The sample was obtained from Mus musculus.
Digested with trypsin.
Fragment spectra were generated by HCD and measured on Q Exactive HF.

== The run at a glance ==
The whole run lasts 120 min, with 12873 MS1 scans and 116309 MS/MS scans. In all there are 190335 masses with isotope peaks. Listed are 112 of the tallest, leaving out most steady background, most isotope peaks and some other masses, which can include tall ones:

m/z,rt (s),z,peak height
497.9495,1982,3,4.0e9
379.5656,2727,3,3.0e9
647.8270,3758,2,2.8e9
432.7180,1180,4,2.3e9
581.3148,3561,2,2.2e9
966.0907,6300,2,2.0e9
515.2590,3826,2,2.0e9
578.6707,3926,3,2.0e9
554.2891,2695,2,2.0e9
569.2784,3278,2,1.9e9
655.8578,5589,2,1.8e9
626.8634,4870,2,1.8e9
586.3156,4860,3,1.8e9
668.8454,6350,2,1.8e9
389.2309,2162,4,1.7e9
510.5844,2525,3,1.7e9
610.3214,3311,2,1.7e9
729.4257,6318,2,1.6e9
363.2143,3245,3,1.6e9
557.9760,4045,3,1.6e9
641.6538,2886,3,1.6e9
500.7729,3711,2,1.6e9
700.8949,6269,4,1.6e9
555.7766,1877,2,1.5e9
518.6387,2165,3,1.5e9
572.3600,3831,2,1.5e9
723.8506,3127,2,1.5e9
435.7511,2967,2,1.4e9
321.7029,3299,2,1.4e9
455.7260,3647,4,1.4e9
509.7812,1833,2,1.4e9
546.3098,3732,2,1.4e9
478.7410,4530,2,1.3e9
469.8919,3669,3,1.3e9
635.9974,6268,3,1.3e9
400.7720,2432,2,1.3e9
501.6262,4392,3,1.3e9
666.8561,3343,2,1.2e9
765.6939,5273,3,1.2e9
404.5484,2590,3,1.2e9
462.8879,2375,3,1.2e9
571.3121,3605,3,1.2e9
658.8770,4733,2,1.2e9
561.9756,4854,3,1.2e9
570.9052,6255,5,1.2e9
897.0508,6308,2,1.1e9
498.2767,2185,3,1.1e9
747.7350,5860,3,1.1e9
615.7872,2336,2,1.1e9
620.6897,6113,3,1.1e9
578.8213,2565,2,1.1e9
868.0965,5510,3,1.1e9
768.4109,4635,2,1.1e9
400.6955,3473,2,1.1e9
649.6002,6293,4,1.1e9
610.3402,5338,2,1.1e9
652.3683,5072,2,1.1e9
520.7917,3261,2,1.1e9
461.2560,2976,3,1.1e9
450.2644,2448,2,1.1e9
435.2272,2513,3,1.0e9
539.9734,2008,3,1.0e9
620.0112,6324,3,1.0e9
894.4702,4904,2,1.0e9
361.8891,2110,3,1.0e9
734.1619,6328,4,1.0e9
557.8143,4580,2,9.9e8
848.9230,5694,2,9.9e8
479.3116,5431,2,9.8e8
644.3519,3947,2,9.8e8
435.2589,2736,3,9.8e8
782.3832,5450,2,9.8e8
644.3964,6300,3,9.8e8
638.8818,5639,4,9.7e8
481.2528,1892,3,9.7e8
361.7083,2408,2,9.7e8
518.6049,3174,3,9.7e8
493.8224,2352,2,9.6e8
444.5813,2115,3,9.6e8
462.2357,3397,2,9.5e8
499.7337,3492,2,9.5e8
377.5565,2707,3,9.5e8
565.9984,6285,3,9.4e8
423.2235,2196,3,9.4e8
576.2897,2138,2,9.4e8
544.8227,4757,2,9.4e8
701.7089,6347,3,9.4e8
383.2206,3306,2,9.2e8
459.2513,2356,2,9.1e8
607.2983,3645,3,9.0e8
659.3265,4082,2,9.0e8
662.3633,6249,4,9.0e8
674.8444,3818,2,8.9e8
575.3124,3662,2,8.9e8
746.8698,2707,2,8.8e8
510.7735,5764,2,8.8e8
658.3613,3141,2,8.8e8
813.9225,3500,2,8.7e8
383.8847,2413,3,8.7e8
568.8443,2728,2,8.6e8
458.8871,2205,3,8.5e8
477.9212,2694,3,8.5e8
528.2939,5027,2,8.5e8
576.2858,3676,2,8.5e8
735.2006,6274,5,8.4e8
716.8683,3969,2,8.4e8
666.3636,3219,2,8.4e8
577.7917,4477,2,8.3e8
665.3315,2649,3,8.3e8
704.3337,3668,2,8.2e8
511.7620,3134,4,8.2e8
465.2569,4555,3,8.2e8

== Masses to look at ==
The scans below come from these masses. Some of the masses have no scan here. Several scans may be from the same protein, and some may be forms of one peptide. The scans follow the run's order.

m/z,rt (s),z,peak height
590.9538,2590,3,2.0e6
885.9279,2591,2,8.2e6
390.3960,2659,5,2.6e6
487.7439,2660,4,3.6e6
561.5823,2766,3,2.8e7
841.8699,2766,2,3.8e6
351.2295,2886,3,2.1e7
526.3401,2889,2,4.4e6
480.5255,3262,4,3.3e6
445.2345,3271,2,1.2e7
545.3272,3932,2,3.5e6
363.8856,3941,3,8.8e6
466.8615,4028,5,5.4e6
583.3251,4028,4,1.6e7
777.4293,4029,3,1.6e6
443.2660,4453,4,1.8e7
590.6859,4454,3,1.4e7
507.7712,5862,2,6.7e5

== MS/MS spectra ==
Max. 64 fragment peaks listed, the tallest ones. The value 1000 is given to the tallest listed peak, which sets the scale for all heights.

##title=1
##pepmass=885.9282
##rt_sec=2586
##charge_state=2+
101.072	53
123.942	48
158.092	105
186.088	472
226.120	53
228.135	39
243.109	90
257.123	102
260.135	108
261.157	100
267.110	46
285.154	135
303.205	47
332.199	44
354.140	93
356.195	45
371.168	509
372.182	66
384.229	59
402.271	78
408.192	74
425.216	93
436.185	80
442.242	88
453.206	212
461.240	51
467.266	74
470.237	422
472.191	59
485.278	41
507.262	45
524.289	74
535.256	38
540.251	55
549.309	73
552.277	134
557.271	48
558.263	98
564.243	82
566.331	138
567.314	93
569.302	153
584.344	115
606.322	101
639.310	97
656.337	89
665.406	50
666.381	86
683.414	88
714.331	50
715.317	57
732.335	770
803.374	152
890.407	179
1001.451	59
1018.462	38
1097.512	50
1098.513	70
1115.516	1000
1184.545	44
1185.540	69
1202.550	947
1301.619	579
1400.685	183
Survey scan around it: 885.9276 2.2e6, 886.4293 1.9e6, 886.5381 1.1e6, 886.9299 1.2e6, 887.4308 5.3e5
Match: NAGQVVSPQSAPACAENK (prob. 99%)
Source protein: Sodium-driven chloride bicarbonate exchanger (Slc4a10, Q5DTL9)
Fragment annotation:
m/z 101.072: Imm-Q
m/z 158.092: a2
m/z 186.088: b2
m/z 226.120: PQ internal
m/z 228.135: QV internal
m/z 243.109: b3
m/z 257.123: AGQ internal
m/z 261.157: y2
m/z 285.154: GQV internal
m/z 354.140: b4-NH3
m/z 356.195: AGQV internal
m/z 371.168: b4
m/z 442.242: a5
m/z 453.206: b5-NH3
m/z 461.240: y4
m/z 470.237: b5
m/z 552.277: b6-NH3
m/z 558.263: y11++
m/z 564.243: y5
m/z 569.302: b6
m/z 639.310: b7-NH3
m/z 656.337: b7
m/z 714.331: y7-H2O
m/z 732.335: y7
m/z 803.374: y8
m/z 890.407: y9
m/z 1018.462: y10
m/z 1097.512: y11-H2O
m/z 1115.516: y11
m/z 1184.545: y12-H2O
m/z 1202.550: y12
m/z 1301.619: y13
m/z 1400.685: y14

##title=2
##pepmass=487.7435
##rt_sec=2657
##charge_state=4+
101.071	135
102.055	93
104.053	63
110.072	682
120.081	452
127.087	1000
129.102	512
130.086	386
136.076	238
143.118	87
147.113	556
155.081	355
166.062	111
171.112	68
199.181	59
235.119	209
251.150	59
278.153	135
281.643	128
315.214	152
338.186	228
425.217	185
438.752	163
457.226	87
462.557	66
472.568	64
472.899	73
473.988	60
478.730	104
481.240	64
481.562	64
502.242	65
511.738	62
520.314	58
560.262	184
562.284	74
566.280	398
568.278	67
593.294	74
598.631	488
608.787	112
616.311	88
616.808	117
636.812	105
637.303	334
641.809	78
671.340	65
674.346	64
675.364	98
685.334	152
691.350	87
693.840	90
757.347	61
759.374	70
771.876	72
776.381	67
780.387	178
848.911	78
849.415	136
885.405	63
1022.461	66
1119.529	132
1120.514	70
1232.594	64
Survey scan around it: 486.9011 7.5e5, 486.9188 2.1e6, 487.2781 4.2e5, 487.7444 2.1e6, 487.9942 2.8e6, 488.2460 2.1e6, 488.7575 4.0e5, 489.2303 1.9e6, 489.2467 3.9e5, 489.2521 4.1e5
Match: GPPHQQEREVDLHFMK (prob. 99%)
Source protein: Sodium-driven chloride bicarbonate exchanger (Slc4a10, Q5DTL9)
Fragment annotation:
m/z 101.071: Imm-Q
m/z 102.055: Imm-E
m/z 104.053: Imm-M
m/z 110.072: Imm-H
m/z 120.081: Imm-F
m/z 127.087: a2
m/z 129.102: y1-H2O
m/z 130.086: y1-NH3
m/z 147.113: y1
m/z 155.081: b2
m/z 235.119: PH internal
m/z 251.150: LH internal
m/z 278.153: y2
m/z 281.643: y4++
m/z 338.186: y5++
m/z 425.217: y3
m/z 457.226: EVDL internal
m/z 562.284: y4
m/z 566.280: y13+++
m/z 598.631: y14+++
m/z 637.303: b11++
m/z 675.364: y5
m/z 685.334: b12-NH3++
m/z 693.840: b12++
m/z 771.876: y12-NH3++
m/z 776.381: PHQQER internal
m/z 780.387: y12++
m/z 848.911: y13++
m/z 849.415: y13++ 13C

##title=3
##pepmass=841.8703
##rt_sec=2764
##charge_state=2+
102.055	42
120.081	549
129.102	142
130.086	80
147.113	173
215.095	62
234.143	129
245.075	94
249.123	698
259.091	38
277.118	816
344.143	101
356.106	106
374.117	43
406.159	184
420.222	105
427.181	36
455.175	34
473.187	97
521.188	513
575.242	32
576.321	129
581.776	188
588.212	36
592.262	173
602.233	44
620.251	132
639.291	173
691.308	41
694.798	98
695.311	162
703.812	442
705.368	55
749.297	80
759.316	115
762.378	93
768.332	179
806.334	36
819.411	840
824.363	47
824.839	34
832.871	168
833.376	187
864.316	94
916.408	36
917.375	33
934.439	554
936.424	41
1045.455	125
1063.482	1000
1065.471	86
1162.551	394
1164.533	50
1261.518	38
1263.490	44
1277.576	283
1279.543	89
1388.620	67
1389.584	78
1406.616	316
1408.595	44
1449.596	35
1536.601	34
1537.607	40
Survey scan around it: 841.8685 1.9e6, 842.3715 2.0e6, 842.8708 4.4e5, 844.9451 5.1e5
Match: FEEDVEDGGERWSK (prob. 99%)
Source protein: Sodium-driven chloride bicarbonate exchanger (Slc4a10, Q5DTL9) (or a close relative)
Fragment annotation:
m/z 102.055: Imm-E
m/z 120.081: Imm-F
m/z 129.102: y1-H2O
m/z 130.086: y1-NH3
m/z 147.113: y1
m/z 234.143: y2
m/z 245.075: ED internal
m/z 249.123: a2
m/z 259.091: EE internal
m/z 277.118: b2
m/z 344.143: EDV internal
m/z 356.106: EED-H2O internal
m/z 374.117: EED internal
m/z 406.159: b3
m/z 420.222: y3
m/z 473.187: EEDV internal
m/z 521.188: b4
m/z 576.321: y4
m/z 581.776: y10++
m/z 592.262: a5
m/z 620.251: b5
m/z 639.291: y11++
m/z 694.798: y12-H2O++
m/z 695.311: y12-NH3++
m/z 703.812: y12++
m/z 705.368: y5
m/z 749.297: b6
m/z 759.316: y13-H2O++
m/z 762.378: y6
m/z 768.332: y13++
m/z 819.411: y7
m/z 832.871: p-H2O++
m/z 833.376: p-H2O++ 13C
m/z 864.316: b7
m/z 934.439: y8
m/z 1045.455: y9-H2O
m/z 1063.482: y9
m/z 1162.551: y10
m/z 1263.490: b11
m/z 1277.576: y11
m/z 1388.620: y12-H2O
m/z 1389.584: y12-NH3
m/z 1406.616: y12
m/z 1449.596: b12
m/z 1536.601: b13
m/z 1537.607: b13 13C

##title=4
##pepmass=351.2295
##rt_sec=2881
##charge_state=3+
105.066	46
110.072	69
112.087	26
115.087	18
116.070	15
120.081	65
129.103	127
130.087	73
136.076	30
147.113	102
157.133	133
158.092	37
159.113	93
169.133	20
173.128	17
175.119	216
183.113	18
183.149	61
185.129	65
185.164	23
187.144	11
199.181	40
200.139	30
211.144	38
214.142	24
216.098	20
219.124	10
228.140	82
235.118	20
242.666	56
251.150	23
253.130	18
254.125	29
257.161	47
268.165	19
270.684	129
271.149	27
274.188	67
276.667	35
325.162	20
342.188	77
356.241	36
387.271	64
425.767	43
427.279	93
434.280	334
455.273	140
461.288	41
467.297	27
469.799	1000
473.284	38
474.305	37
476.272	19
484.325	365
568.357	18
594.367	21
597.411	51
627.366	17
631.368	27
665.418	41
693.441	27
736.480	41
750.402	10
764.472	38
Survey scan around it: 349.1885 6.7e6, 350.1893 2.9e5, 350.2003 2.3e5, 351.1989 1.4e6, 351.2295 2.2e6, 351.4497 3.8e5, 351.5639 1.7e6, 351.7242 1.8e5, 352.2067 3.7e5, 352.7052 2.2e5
Match: LANRIPIVR (prob. 99%)
Source protein: Sodium-driven chloride bicarbonate exchanger (Slc4a10, Q5DTL9)
Fragment annotation:
m/z 112.087: Imm-R-NH3
m/z 157.133: a2
m/z 158.092: y1-NH3
m/z 175.119: y1
m/z 183.149: IP-CO internal
m/z 185.129: b2
m/z 211.144: IP internal
m/z 228.140: b4++
m/z 242.666: y4++
m/z 257.161: y2-NH3
m/z 271.149: NR internal
m/z 274.188: y2
m/z 342.188: ANR internal
m/z 387.271: y3
m/z 425.767: y7-NH3++
m/z 427.279: a4
m/z 434.280: y7++
m/z 455.273: b4
m/z 461.288: y8-NH3++
m/z 467.297: y4-NH3
m/z 469.799: y8++
m/z 484.325: y4
m/z 568.357: b5
m/z 597.411: y5
m/z 736.480: y6-NH3

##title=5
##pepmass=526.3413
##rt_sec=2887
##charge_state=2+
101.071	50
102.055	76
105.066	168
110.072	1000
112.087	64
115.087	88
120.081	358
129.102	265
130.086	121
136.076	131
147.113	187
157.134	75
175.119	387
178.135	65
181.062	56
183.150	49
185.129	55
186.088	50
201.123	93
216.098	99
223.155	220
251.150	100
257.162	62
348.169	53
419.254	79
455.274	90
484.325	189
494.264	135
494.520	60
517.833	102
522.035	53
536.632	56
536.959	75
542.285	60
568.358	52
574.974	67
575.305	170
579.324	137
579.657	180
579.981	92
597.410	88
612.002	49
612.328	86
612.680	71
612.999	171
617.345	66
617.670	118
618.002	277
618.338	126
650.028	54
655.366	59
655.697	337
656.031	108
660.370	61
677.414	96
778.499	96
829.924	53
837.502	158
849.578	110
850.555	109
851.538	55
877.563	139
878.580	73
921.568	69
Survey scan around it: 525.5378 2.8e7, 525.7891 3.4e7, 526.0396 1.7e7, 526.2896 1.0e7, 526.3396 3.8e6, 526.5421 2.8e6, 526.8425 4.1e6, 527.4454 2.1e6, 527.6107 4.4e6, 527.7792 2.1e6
Same neutral mass as scan 4, at another charge and at about the same time. Shared peaks include scan 4's b2, b4, b5, y1, y4 and y5.
Match: LANRIPIVR (prob. 99%)
Source protein: Sodium-driven chloride bicarbonate exchanger (Slc4a10, Q5DTL9)
Fragment annotation:
m/z 112.087: Imm-R-NH3
m/z 157.134: a2
m/z 175.119: y1
m/z 185.129: b2
m/z 257.162: y2-NH3
m/z 455.274: b4
m/z 484.325: y4
m/z 517.833: p-NH3++
m/z 568.358: b5
m/z 597.410: y5
m/z 778.499: b7
m/z 877.563: b8
m/z 921.568: y8-NH3

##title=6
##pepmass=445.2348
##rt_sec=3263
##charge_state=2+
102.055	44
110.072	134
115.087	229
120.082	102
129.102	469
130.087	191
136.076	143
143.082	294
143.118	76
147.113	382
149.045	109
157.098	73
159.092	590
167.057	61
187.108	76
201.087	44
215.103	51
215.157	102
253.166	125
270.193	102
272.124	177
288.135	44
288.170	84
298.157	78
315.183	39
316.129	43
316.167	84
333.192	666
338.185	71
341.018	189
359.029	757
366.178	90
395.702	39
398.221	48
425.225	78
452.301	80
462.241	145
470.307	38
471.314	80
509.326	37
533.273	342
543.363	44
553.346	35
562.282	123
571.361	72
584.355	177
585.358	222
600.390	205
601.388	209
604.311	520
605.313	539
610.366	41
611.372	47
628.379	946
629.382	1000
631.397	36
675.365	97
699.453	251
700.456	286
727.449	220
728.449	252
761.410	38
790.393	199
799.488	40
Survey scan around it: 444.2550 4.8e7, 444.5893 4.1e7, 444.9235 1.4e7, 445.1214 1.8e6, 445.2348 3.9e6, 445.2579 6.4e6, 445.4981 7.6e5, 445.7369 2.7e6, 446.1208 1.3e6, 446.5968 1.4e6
Compared with scan 2, the neutral mass is about 1058.49 Da lighter. Recurring here: that scan's y1, y3, y4, y5 and y5++.
Match: VDLHFMK (prob. 90%)
Source protein: Sodium-driven chloride bicarbonate exchanger (Slc4a10, Q5DTL9) (or a close relative)
Fragment annotation:
m/z 110.072: Imm-H
m/z 120.082: Imm-F
m/z 129.102: y1-H2O
m/z 130.087: y1-NH3
m/z 147.113: y1
m/z 187.108: a2
m/z 215.103: b2
m/z 338.185: y5++
m/z 395.702: y6++
m/z 425.225: y3
m/z 562.282: y4
m/z 675.365: y5
m/z 790.393: y6
Apparently also in the isolation window: IRVTTGVAAEWK, charge 3, m/z 444.26; its peaks: b2 270.193, y2 333.192, b4 470.307, y4 533.273, b5 571.361, y5 604.311, b6 628.379, b7 727.449

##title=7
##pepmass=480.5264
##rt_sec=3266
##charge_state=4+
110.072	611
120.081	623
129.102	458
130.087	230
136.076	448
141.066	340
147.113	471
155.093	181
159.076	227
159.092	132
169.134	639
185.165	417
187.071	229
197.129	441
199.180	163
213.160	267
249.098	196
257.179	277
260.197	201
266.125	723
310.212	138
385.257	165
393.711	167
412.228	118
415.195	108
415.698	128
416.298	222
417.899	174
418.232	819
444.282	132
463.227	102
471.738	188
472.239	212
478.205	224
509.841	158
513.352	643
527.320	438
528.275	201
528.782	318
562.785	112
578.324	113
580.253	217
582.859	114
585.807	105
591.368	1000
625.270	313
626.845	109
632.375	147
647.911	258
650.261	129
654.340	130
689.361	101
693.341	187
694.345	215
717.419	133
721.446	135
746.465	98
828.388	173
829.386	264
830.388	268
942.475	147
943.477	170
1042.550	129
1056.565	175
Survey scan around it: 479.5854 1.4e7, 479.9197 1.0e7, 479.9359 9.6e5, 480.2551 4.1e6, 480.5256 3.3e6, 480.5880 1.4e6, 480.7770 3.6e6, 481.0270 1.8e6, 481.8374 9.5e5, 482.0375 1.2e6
Match: HQPDFIYLRHVPLRK (prob. 99%)
Source protein: Sodium-driven chloride bicarbonate exchanger (Slc4a10, Q5DTL9) (or a close relative)
Fragment annotation:
m/z 110.072: Imm-H
m/z 120.081: Imm-F
m/z 129.102: y1-H2O
m/z 130.087: y1-NH3
m/z 136.076: Imm-Y
m/z 147.113: y1
m/z 169.134: VP-CO internal
m/z 197.129: VP internal
m/z 249.098: b2-NH3
m/z 257.179: y4++
m/z 266.125: b2
m/z 310.212: VPL internal
m/z 416.298: y3
m/z 478.205: b4
m/z 509.841: y8++
m/z 513.352: y4
m/z 582.859: y9-NH3++
m/z 585.807: b9++
m/z 591.368: y9++
m/z 625.270: b5
m/z 647.911: y10++
m/z 654.340: b10++
m/z 721.446: y11++

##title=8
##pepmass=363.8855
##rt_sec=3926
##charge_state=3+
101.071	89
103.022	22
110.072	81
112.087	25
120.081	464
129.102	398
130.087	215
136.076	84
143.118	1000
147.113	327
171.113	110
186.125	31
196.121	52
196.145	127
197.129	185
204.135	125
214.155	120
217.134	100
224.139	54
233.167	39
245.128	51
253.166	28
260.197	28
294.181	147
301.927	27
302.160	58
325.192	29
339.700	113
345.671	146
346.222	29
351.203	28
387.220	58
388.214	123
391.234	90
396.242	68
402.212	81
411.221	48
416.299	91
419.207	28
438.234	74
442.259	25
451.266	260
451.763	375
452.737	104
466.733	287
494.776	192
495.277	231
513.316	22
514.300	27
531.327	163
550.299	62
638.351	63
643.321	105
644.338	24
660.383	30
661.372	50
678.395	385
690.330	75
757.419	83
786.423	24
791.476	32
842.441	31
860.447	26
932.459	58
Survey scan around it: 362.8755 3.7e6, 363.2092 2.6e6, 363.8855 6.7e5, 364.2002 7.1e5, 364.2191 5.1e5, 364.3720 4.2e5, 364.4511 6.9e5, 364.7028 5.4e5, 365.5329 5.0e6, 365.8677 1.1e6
Match: GIQLFDRIK (prob. 99%)
Source protein: Sodium-driven chloride bicarbonate exchanger (Slc4a10, Q5DTL9)
Fragment annotation:
m/z 101.071: Imm-Q
m/z 112.087: Imm-R-NH3
m/z 120.081: Imm-F
m/z 129.102: y1-H2O
m/z 130.087: y1-NH3
m/z 143.118: a2
m/z 147.113: y1
m/z 171.113: b2
m/z 260.197: y2
m/z 339.700: y5++
m/z 396.242: y6++
m/z 416.299: y3
m/z 419.207: FDR internal
m/z 451.266: y7-H2O++
m/z 451.763: y7-NH3++
m/z 513.316: y4-H2O
m/z 514.300: y4-NH3
m/z 531.327: y4
m/z 660.383: y5-H2O
m/z 661.372: y5-NH3
m/z 678.395: y5
m/z 791.476: y6

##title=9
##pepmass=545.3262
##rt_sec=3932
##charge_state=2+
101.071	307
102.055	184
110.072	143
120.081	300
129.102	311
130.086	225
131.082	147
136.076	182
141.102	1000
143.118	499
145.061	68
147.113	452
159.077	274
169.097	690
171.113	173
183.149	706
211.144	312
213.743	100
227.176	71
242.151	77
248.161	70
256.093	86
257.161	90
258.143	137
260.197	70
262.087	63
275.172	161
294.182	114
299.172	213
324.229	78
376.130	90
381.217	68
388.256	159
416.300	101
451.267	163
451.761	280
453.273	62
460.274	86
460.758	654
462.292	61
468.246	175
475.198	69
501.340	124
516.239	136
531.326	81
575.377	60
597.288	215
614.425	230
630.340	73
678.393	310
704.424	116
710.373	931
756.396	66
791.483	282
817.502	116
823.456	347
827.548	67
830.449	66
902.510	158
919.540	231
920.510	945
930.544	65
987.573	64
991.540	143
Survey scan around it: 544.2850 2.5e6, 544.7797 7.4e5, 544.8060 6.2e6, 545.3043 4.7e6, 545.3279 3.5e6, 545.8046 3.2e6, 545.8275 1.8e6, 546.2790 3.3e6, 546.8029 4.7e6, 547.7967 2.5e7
Same neutral mass as scan 8, in a different charge state and at about the same time. The peaks in common include scan 8's b2, y1, y2, y3, y4, y5 and y6.
Match: GIQLFDRIK (prob. 99%)
Source protein: Sodium-driven chloride bicarbonate exchanger (Slc4a10, Q5DTL9)
Fragment annotation:
m/z 101.071: Imm-Q
m/z 120.081: Imm-F
m/z 129.102: y1-H2O
m/z 130.086: y1-NH3
m/z 143.118: a2
m/z 147.113: y1
m/z 171.113: b2
m/z 257.161: y4-H2O++
m/z 260.197: y2
m/z 299.172: b3
m/z 416.300: y3
m/z 451.267: y7-H2O++
m/z 451.761: y7-NH3++
m/z 460.274: y7++
m/z 531.326: y4
m/z 678.393: y5
m/z 791.483: y6
m/z 830.449: b7
m/z 902.510: y7-NH3
m/z 919.540: y7

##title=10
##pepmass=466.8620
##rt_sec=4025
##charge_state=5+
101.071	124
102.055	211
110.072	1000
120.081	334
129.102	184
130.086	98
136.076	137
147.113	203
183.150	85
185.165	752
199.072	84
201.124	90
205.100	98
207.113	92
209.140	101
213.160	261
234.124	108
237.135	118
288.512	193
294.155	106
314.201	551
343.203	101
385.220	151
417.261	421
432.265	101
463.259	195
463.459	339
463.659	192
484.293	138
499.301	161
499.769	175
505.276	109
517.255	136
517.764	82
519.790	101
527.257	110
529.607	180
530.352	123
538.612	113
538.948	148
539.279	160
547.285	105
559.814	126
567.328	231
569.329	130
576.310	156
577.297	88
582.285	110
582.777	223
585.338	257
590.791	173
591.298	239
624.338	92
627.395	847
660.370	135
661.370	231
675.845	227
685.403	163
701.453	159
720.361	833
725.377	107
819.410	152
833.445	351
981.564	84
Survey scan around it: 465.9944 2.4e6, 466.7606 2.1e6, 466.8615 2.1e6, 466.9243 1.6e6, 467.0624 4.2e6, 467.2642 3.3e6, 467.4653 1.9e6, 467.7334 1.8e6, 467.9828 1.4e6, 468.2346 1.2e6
Match: EDLEGHRTLFIGVHVPLGGRK (prob. 60%)
Source protein: Sodium-driven chloride bicarbonate exchanger (Slc4a10, Q5DTL9), if the peptide is right
Fragment annotation:
m/z 102.055: a1
m/z 110.072: Imm-H
m/z 120.081: Imm-F
m/z 129.102: y1-H2O
m/z 130.086: y1-NH3
m/z 147.113: y1
m/z 288.512: y8+++
m/z 294.155: GVH internal
m/z 314.201: y6++
m/z 417.261: y4
m/z 432.265: y8++
m/z 463.259: p-H2O^5
m/z 463.459: p-NH3^5
m/z 463.659: p-NH3^5 13C
m/z 517.255: b9-H2O++
m/z 590.791: b10-H2O++
m/z 591.298: b10-H2O++ 13C
m/z 627.395: y6
m/z 675.845: b12-H2O++
m/z 725.377: b13-H2O++

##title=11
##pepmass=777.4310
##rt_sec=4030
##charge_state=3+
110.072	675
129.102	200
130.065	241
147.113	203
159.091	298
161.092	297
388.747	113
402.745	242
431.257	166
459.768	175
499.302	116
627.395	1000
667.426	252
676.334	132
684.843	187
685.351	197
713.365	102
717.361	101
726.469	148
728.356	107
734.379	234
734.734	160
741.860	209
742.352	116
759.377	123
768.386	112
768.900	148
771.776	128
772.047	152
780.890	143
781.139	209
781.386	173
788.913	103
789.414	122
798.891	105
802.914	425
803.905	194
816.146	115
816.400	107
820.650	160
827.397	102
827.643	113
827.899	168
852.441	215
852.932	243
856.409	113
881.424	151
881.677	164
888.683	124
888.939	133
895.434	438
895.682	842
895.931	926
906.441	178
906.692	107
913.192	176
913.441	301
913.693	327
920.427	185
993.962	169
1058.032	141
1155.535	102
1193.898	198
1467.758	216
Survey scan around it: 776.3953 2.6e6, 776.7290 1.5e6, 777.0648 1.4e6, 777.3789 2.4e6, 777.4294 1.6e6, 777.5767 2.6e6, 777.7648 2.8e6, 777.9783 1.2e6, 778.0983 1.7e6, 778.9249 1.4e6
Match: EDLEGHRTLFIGVHVPLGGRK (prob. 90%)
Source protein: Sodium-driven chloride bicarbonate exchanger (Slc4a10, Q5DTL9)
Fragment annotation:
m/z 110.072: Imm-H
m/z 129.102: y1-H2O
m/z 147.113: y1
m/z 627.395: y6
m/z 676.334: b12-NH3++
m/z 684.843: b12++
m/z 685.351: b12++ 13C
m/z 726.469: y7
m/z 734.379: b13++
m/z 802.914: b14++
m/z 852.441: b15++
m/z 920.427: b8-H2O
m/z 1467.758: b13

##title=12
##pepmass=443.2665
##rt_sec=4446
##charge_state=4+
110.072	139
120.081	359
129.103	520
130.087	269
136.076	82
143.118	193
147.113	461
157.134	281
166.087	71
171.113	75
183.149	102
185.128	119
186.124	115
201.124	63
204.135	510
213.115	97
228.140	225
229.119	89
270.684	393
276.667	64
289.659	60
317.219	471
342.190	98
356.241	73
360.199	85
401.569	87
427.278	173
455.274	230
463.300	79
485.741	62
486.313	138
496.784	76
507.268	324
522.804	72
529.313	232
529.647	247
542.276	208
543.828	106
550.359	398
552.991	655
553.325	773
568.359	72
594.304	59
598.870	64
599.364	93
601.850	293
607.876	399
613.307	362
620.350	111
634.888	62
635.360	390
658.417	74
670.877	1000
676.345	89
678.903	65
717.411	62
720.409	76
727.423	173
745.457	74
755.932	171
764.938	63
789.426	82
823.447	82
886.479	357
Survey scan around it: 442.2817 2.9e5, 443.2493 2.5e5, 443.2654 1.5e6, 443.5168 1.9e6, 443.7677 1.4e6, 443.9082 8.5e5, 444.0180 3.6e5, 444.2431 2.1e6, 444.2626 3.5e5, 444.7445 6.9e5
Against scan 5, this peptide measures about 718.37 Da heavier. The peaks in common include scan 5's b2, b4 and b5.
Match: LANRIPIVRSFADIGK (prob. 99%)
Source protein: Sodium-driven chloride bicarbonate exchanger (Slc4a10, Q5DTL9)
Fragment annotation:
m/z 120.081: Imm-F
m/z 129.103: y1-H2O
m/z 130.087: y1-NH3
m/z 143.118: IG-CO internal
m/z 147.113: y1
m/z 157.134: a2
m/z 171.113: IG internal
m/z 185.128: b2
m/z 186.124: y2-H2O
m/z 201.124: DI-CO internal
m/z 204.135: y2
m/z 228.140: b4++
m/z 229.119: DI internal
m/z 317.219: y3
m/z 342.190: ANR internal
m/z 401.569: y11+++
m/z 427.278: a4
m/z 455.274: b4
m/z 496.784: y9++
m/z 529.313: y14+++
m/z 529.647: y14+++ 13C
m/z 552.991: y15+++
m/z 553.325: y10++
m/z 568.359: b5
m/z 601.850: y11++
m/z 727.423: b13++

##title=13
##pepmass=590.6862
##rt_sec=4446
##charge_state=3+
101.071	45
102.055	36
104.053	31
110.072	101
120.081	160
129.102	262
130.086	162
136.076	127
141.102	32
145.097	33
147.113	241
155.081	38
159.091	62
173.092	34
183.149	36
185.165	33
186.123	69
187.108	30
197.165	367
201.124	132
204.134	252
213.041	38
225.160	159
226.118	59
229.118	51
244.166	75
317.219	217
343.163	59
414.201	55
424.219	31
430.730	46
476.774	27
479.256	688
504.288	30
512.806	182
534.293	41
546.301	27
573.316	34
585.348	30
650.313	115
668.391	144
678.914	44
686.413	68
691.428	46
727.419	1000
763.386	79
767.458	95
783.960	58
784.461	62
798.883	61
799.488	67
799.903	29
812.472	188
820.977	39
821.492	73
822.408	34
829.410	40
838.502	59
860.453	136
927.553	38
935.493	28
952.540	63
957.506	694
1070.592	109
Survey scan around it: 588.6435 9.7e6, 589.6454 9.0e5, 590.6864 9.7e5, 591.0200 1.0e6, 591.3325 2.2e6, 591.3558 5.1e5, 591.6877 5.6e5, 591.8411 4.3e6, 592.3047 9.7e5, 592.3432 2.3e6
The same neutral mass as scan 12, in a different charge state and at about the same time. Shared peaks include scan 12's b13++, y1, y2 and y3.
Match: LANRIPIVRSFADIGK (prob. 60%)
Source protein: Sodium-driven chloride bicarbonate exchanger (Slc4a10, Q5DTL9), if the peptide is right
Fragment annotation:
m/z 120.081: Imm-F
m/z 129.102: y1-H2O
m/z 130.086: y1-NH3
m/z 147.113: y1
m/z 186.123: y2-H2O
m/z 187.108: y2-NH3
m/z 204.134: y2
m/z 317.219: y3
m/z 727.419: b13++
m/z 783.960: b14++
m/z 784.461: y14-H2O++
m/z 812.472: b15++
Apparently also in the isolation window: DLNAVAFRFK, charge 2, m/z 590.83; its peaks: b2 229.118, b3 343.163, b4 414.201, y5 668.391, y6 767.458, y8 952.540

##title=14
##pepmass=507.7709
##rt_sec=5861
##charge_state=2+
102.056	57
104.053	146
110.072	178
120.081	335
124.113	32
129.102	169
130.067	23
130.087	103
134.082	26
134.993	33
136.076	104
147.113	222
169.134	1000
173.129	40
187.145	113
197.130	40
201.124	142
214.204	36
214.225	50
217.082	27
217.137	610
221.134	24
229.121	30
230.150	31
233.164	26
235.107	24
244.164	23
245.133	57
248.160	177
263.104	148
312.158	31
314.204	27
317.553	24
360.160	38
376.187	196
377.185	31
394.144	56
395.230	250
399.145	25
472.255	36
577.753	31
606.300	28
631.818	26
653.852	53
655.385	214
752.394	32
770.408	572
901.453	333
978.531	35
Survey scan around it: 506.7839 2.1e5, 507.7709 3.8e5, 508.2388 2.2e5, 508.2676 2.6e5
Match: LMDFLFTK (prob. 99%)
Source protein: Sodium-driven chloride bicarbonate exchanger (Slc4a10, Q5DTL9)
Fragment annotation:
m/z 104.053: Imm-M
m/z 120.081: Imm-F
m/z 129.102: y1-H2O
m/z 130.087: y1-NH3
m/z 147.113: y1
m/z 217.137: a2
m/z 230.150: y2-H2O
m/z 235.107: DF-CO internal
m/z 245.133: b2
m/z 248.160: y2
m/z 263.104: DF internal
m/z 360.160: b3
m/z 376.187: DFL internal
m/z 394.144: MDF internal
m/z 395.230: y3
m/z 655.385: y5
m/z 752.394: y6-H2O
m/z 770.408: y6
m/z 901.453: y7

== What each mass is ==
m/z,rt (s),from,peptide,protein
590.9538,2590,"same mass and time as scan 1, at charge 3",NAGQVVSPQSAPACAENK,Slc4a10
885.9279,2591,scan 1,NAGQVVSPQSAPACAENK,Slc4a10
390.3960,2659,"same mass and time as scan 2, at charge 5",GPPHQQEREVDLHFMK,Slc4a10
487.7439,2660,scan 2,GPPHQQEREVDLHFMK,Slc4a10
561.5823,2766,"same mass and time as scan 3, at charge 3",FEEDVEDGGERWSK,Slc4a10 (or a close relative)
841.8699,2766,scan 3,FEEDVEDGGERWSK,Slc4a10 (or a close relative)
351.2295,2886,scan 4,LANRIPIVR,Slc4a10
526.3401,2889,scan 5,LANRIPIVR,Slc4a10
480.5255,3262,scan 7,HQPDFIYLRHVPLRK,Slc4a10 (or a close relative)
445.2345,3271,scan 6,VDLHFMK,Slc4a10 (or a close relative)
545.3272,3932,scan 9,GIQLFDRIK,Slc4a10
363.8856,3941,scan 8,GIQLFDRIK,Slc4a10
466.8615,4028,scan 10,EDLEGHRTLFIGVHVPLGGRK (uncertain),"Slc4a10, if the peptide is right"
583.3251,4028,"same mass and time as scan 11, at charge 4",EDLEGHRTLFIGVHVPLGGRK,Slc4a10
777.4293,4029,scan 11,EDLEGHRTLFIGVHVPLGGRK,Slc4a10
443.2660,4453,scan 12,LANRIPIVRSFADIGK,Slc4a10
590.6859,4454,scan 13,LANRIPIVRSFADIGK (uncertain),"Slc4a10, if the peptide is right"
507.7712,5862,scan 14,LMDFLFTK,Slc4a10

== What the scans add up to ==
- Scans 1, 2, 3, 4, 5, 6, 7, 8, 9, 11, 12 and 14: 10 peptides of Sodium-driven chloride bicarbonate exchanger (Slc4a10, Q5DTL9). These scans cover residues 40-60, 143-156, 229-244, 255-272, 308-323, 952-960, 968-982 and 1022-1029 of its 1118 residues. 3 of the peptides could also come from a close relative. Scans 10 and 13 may belong here too.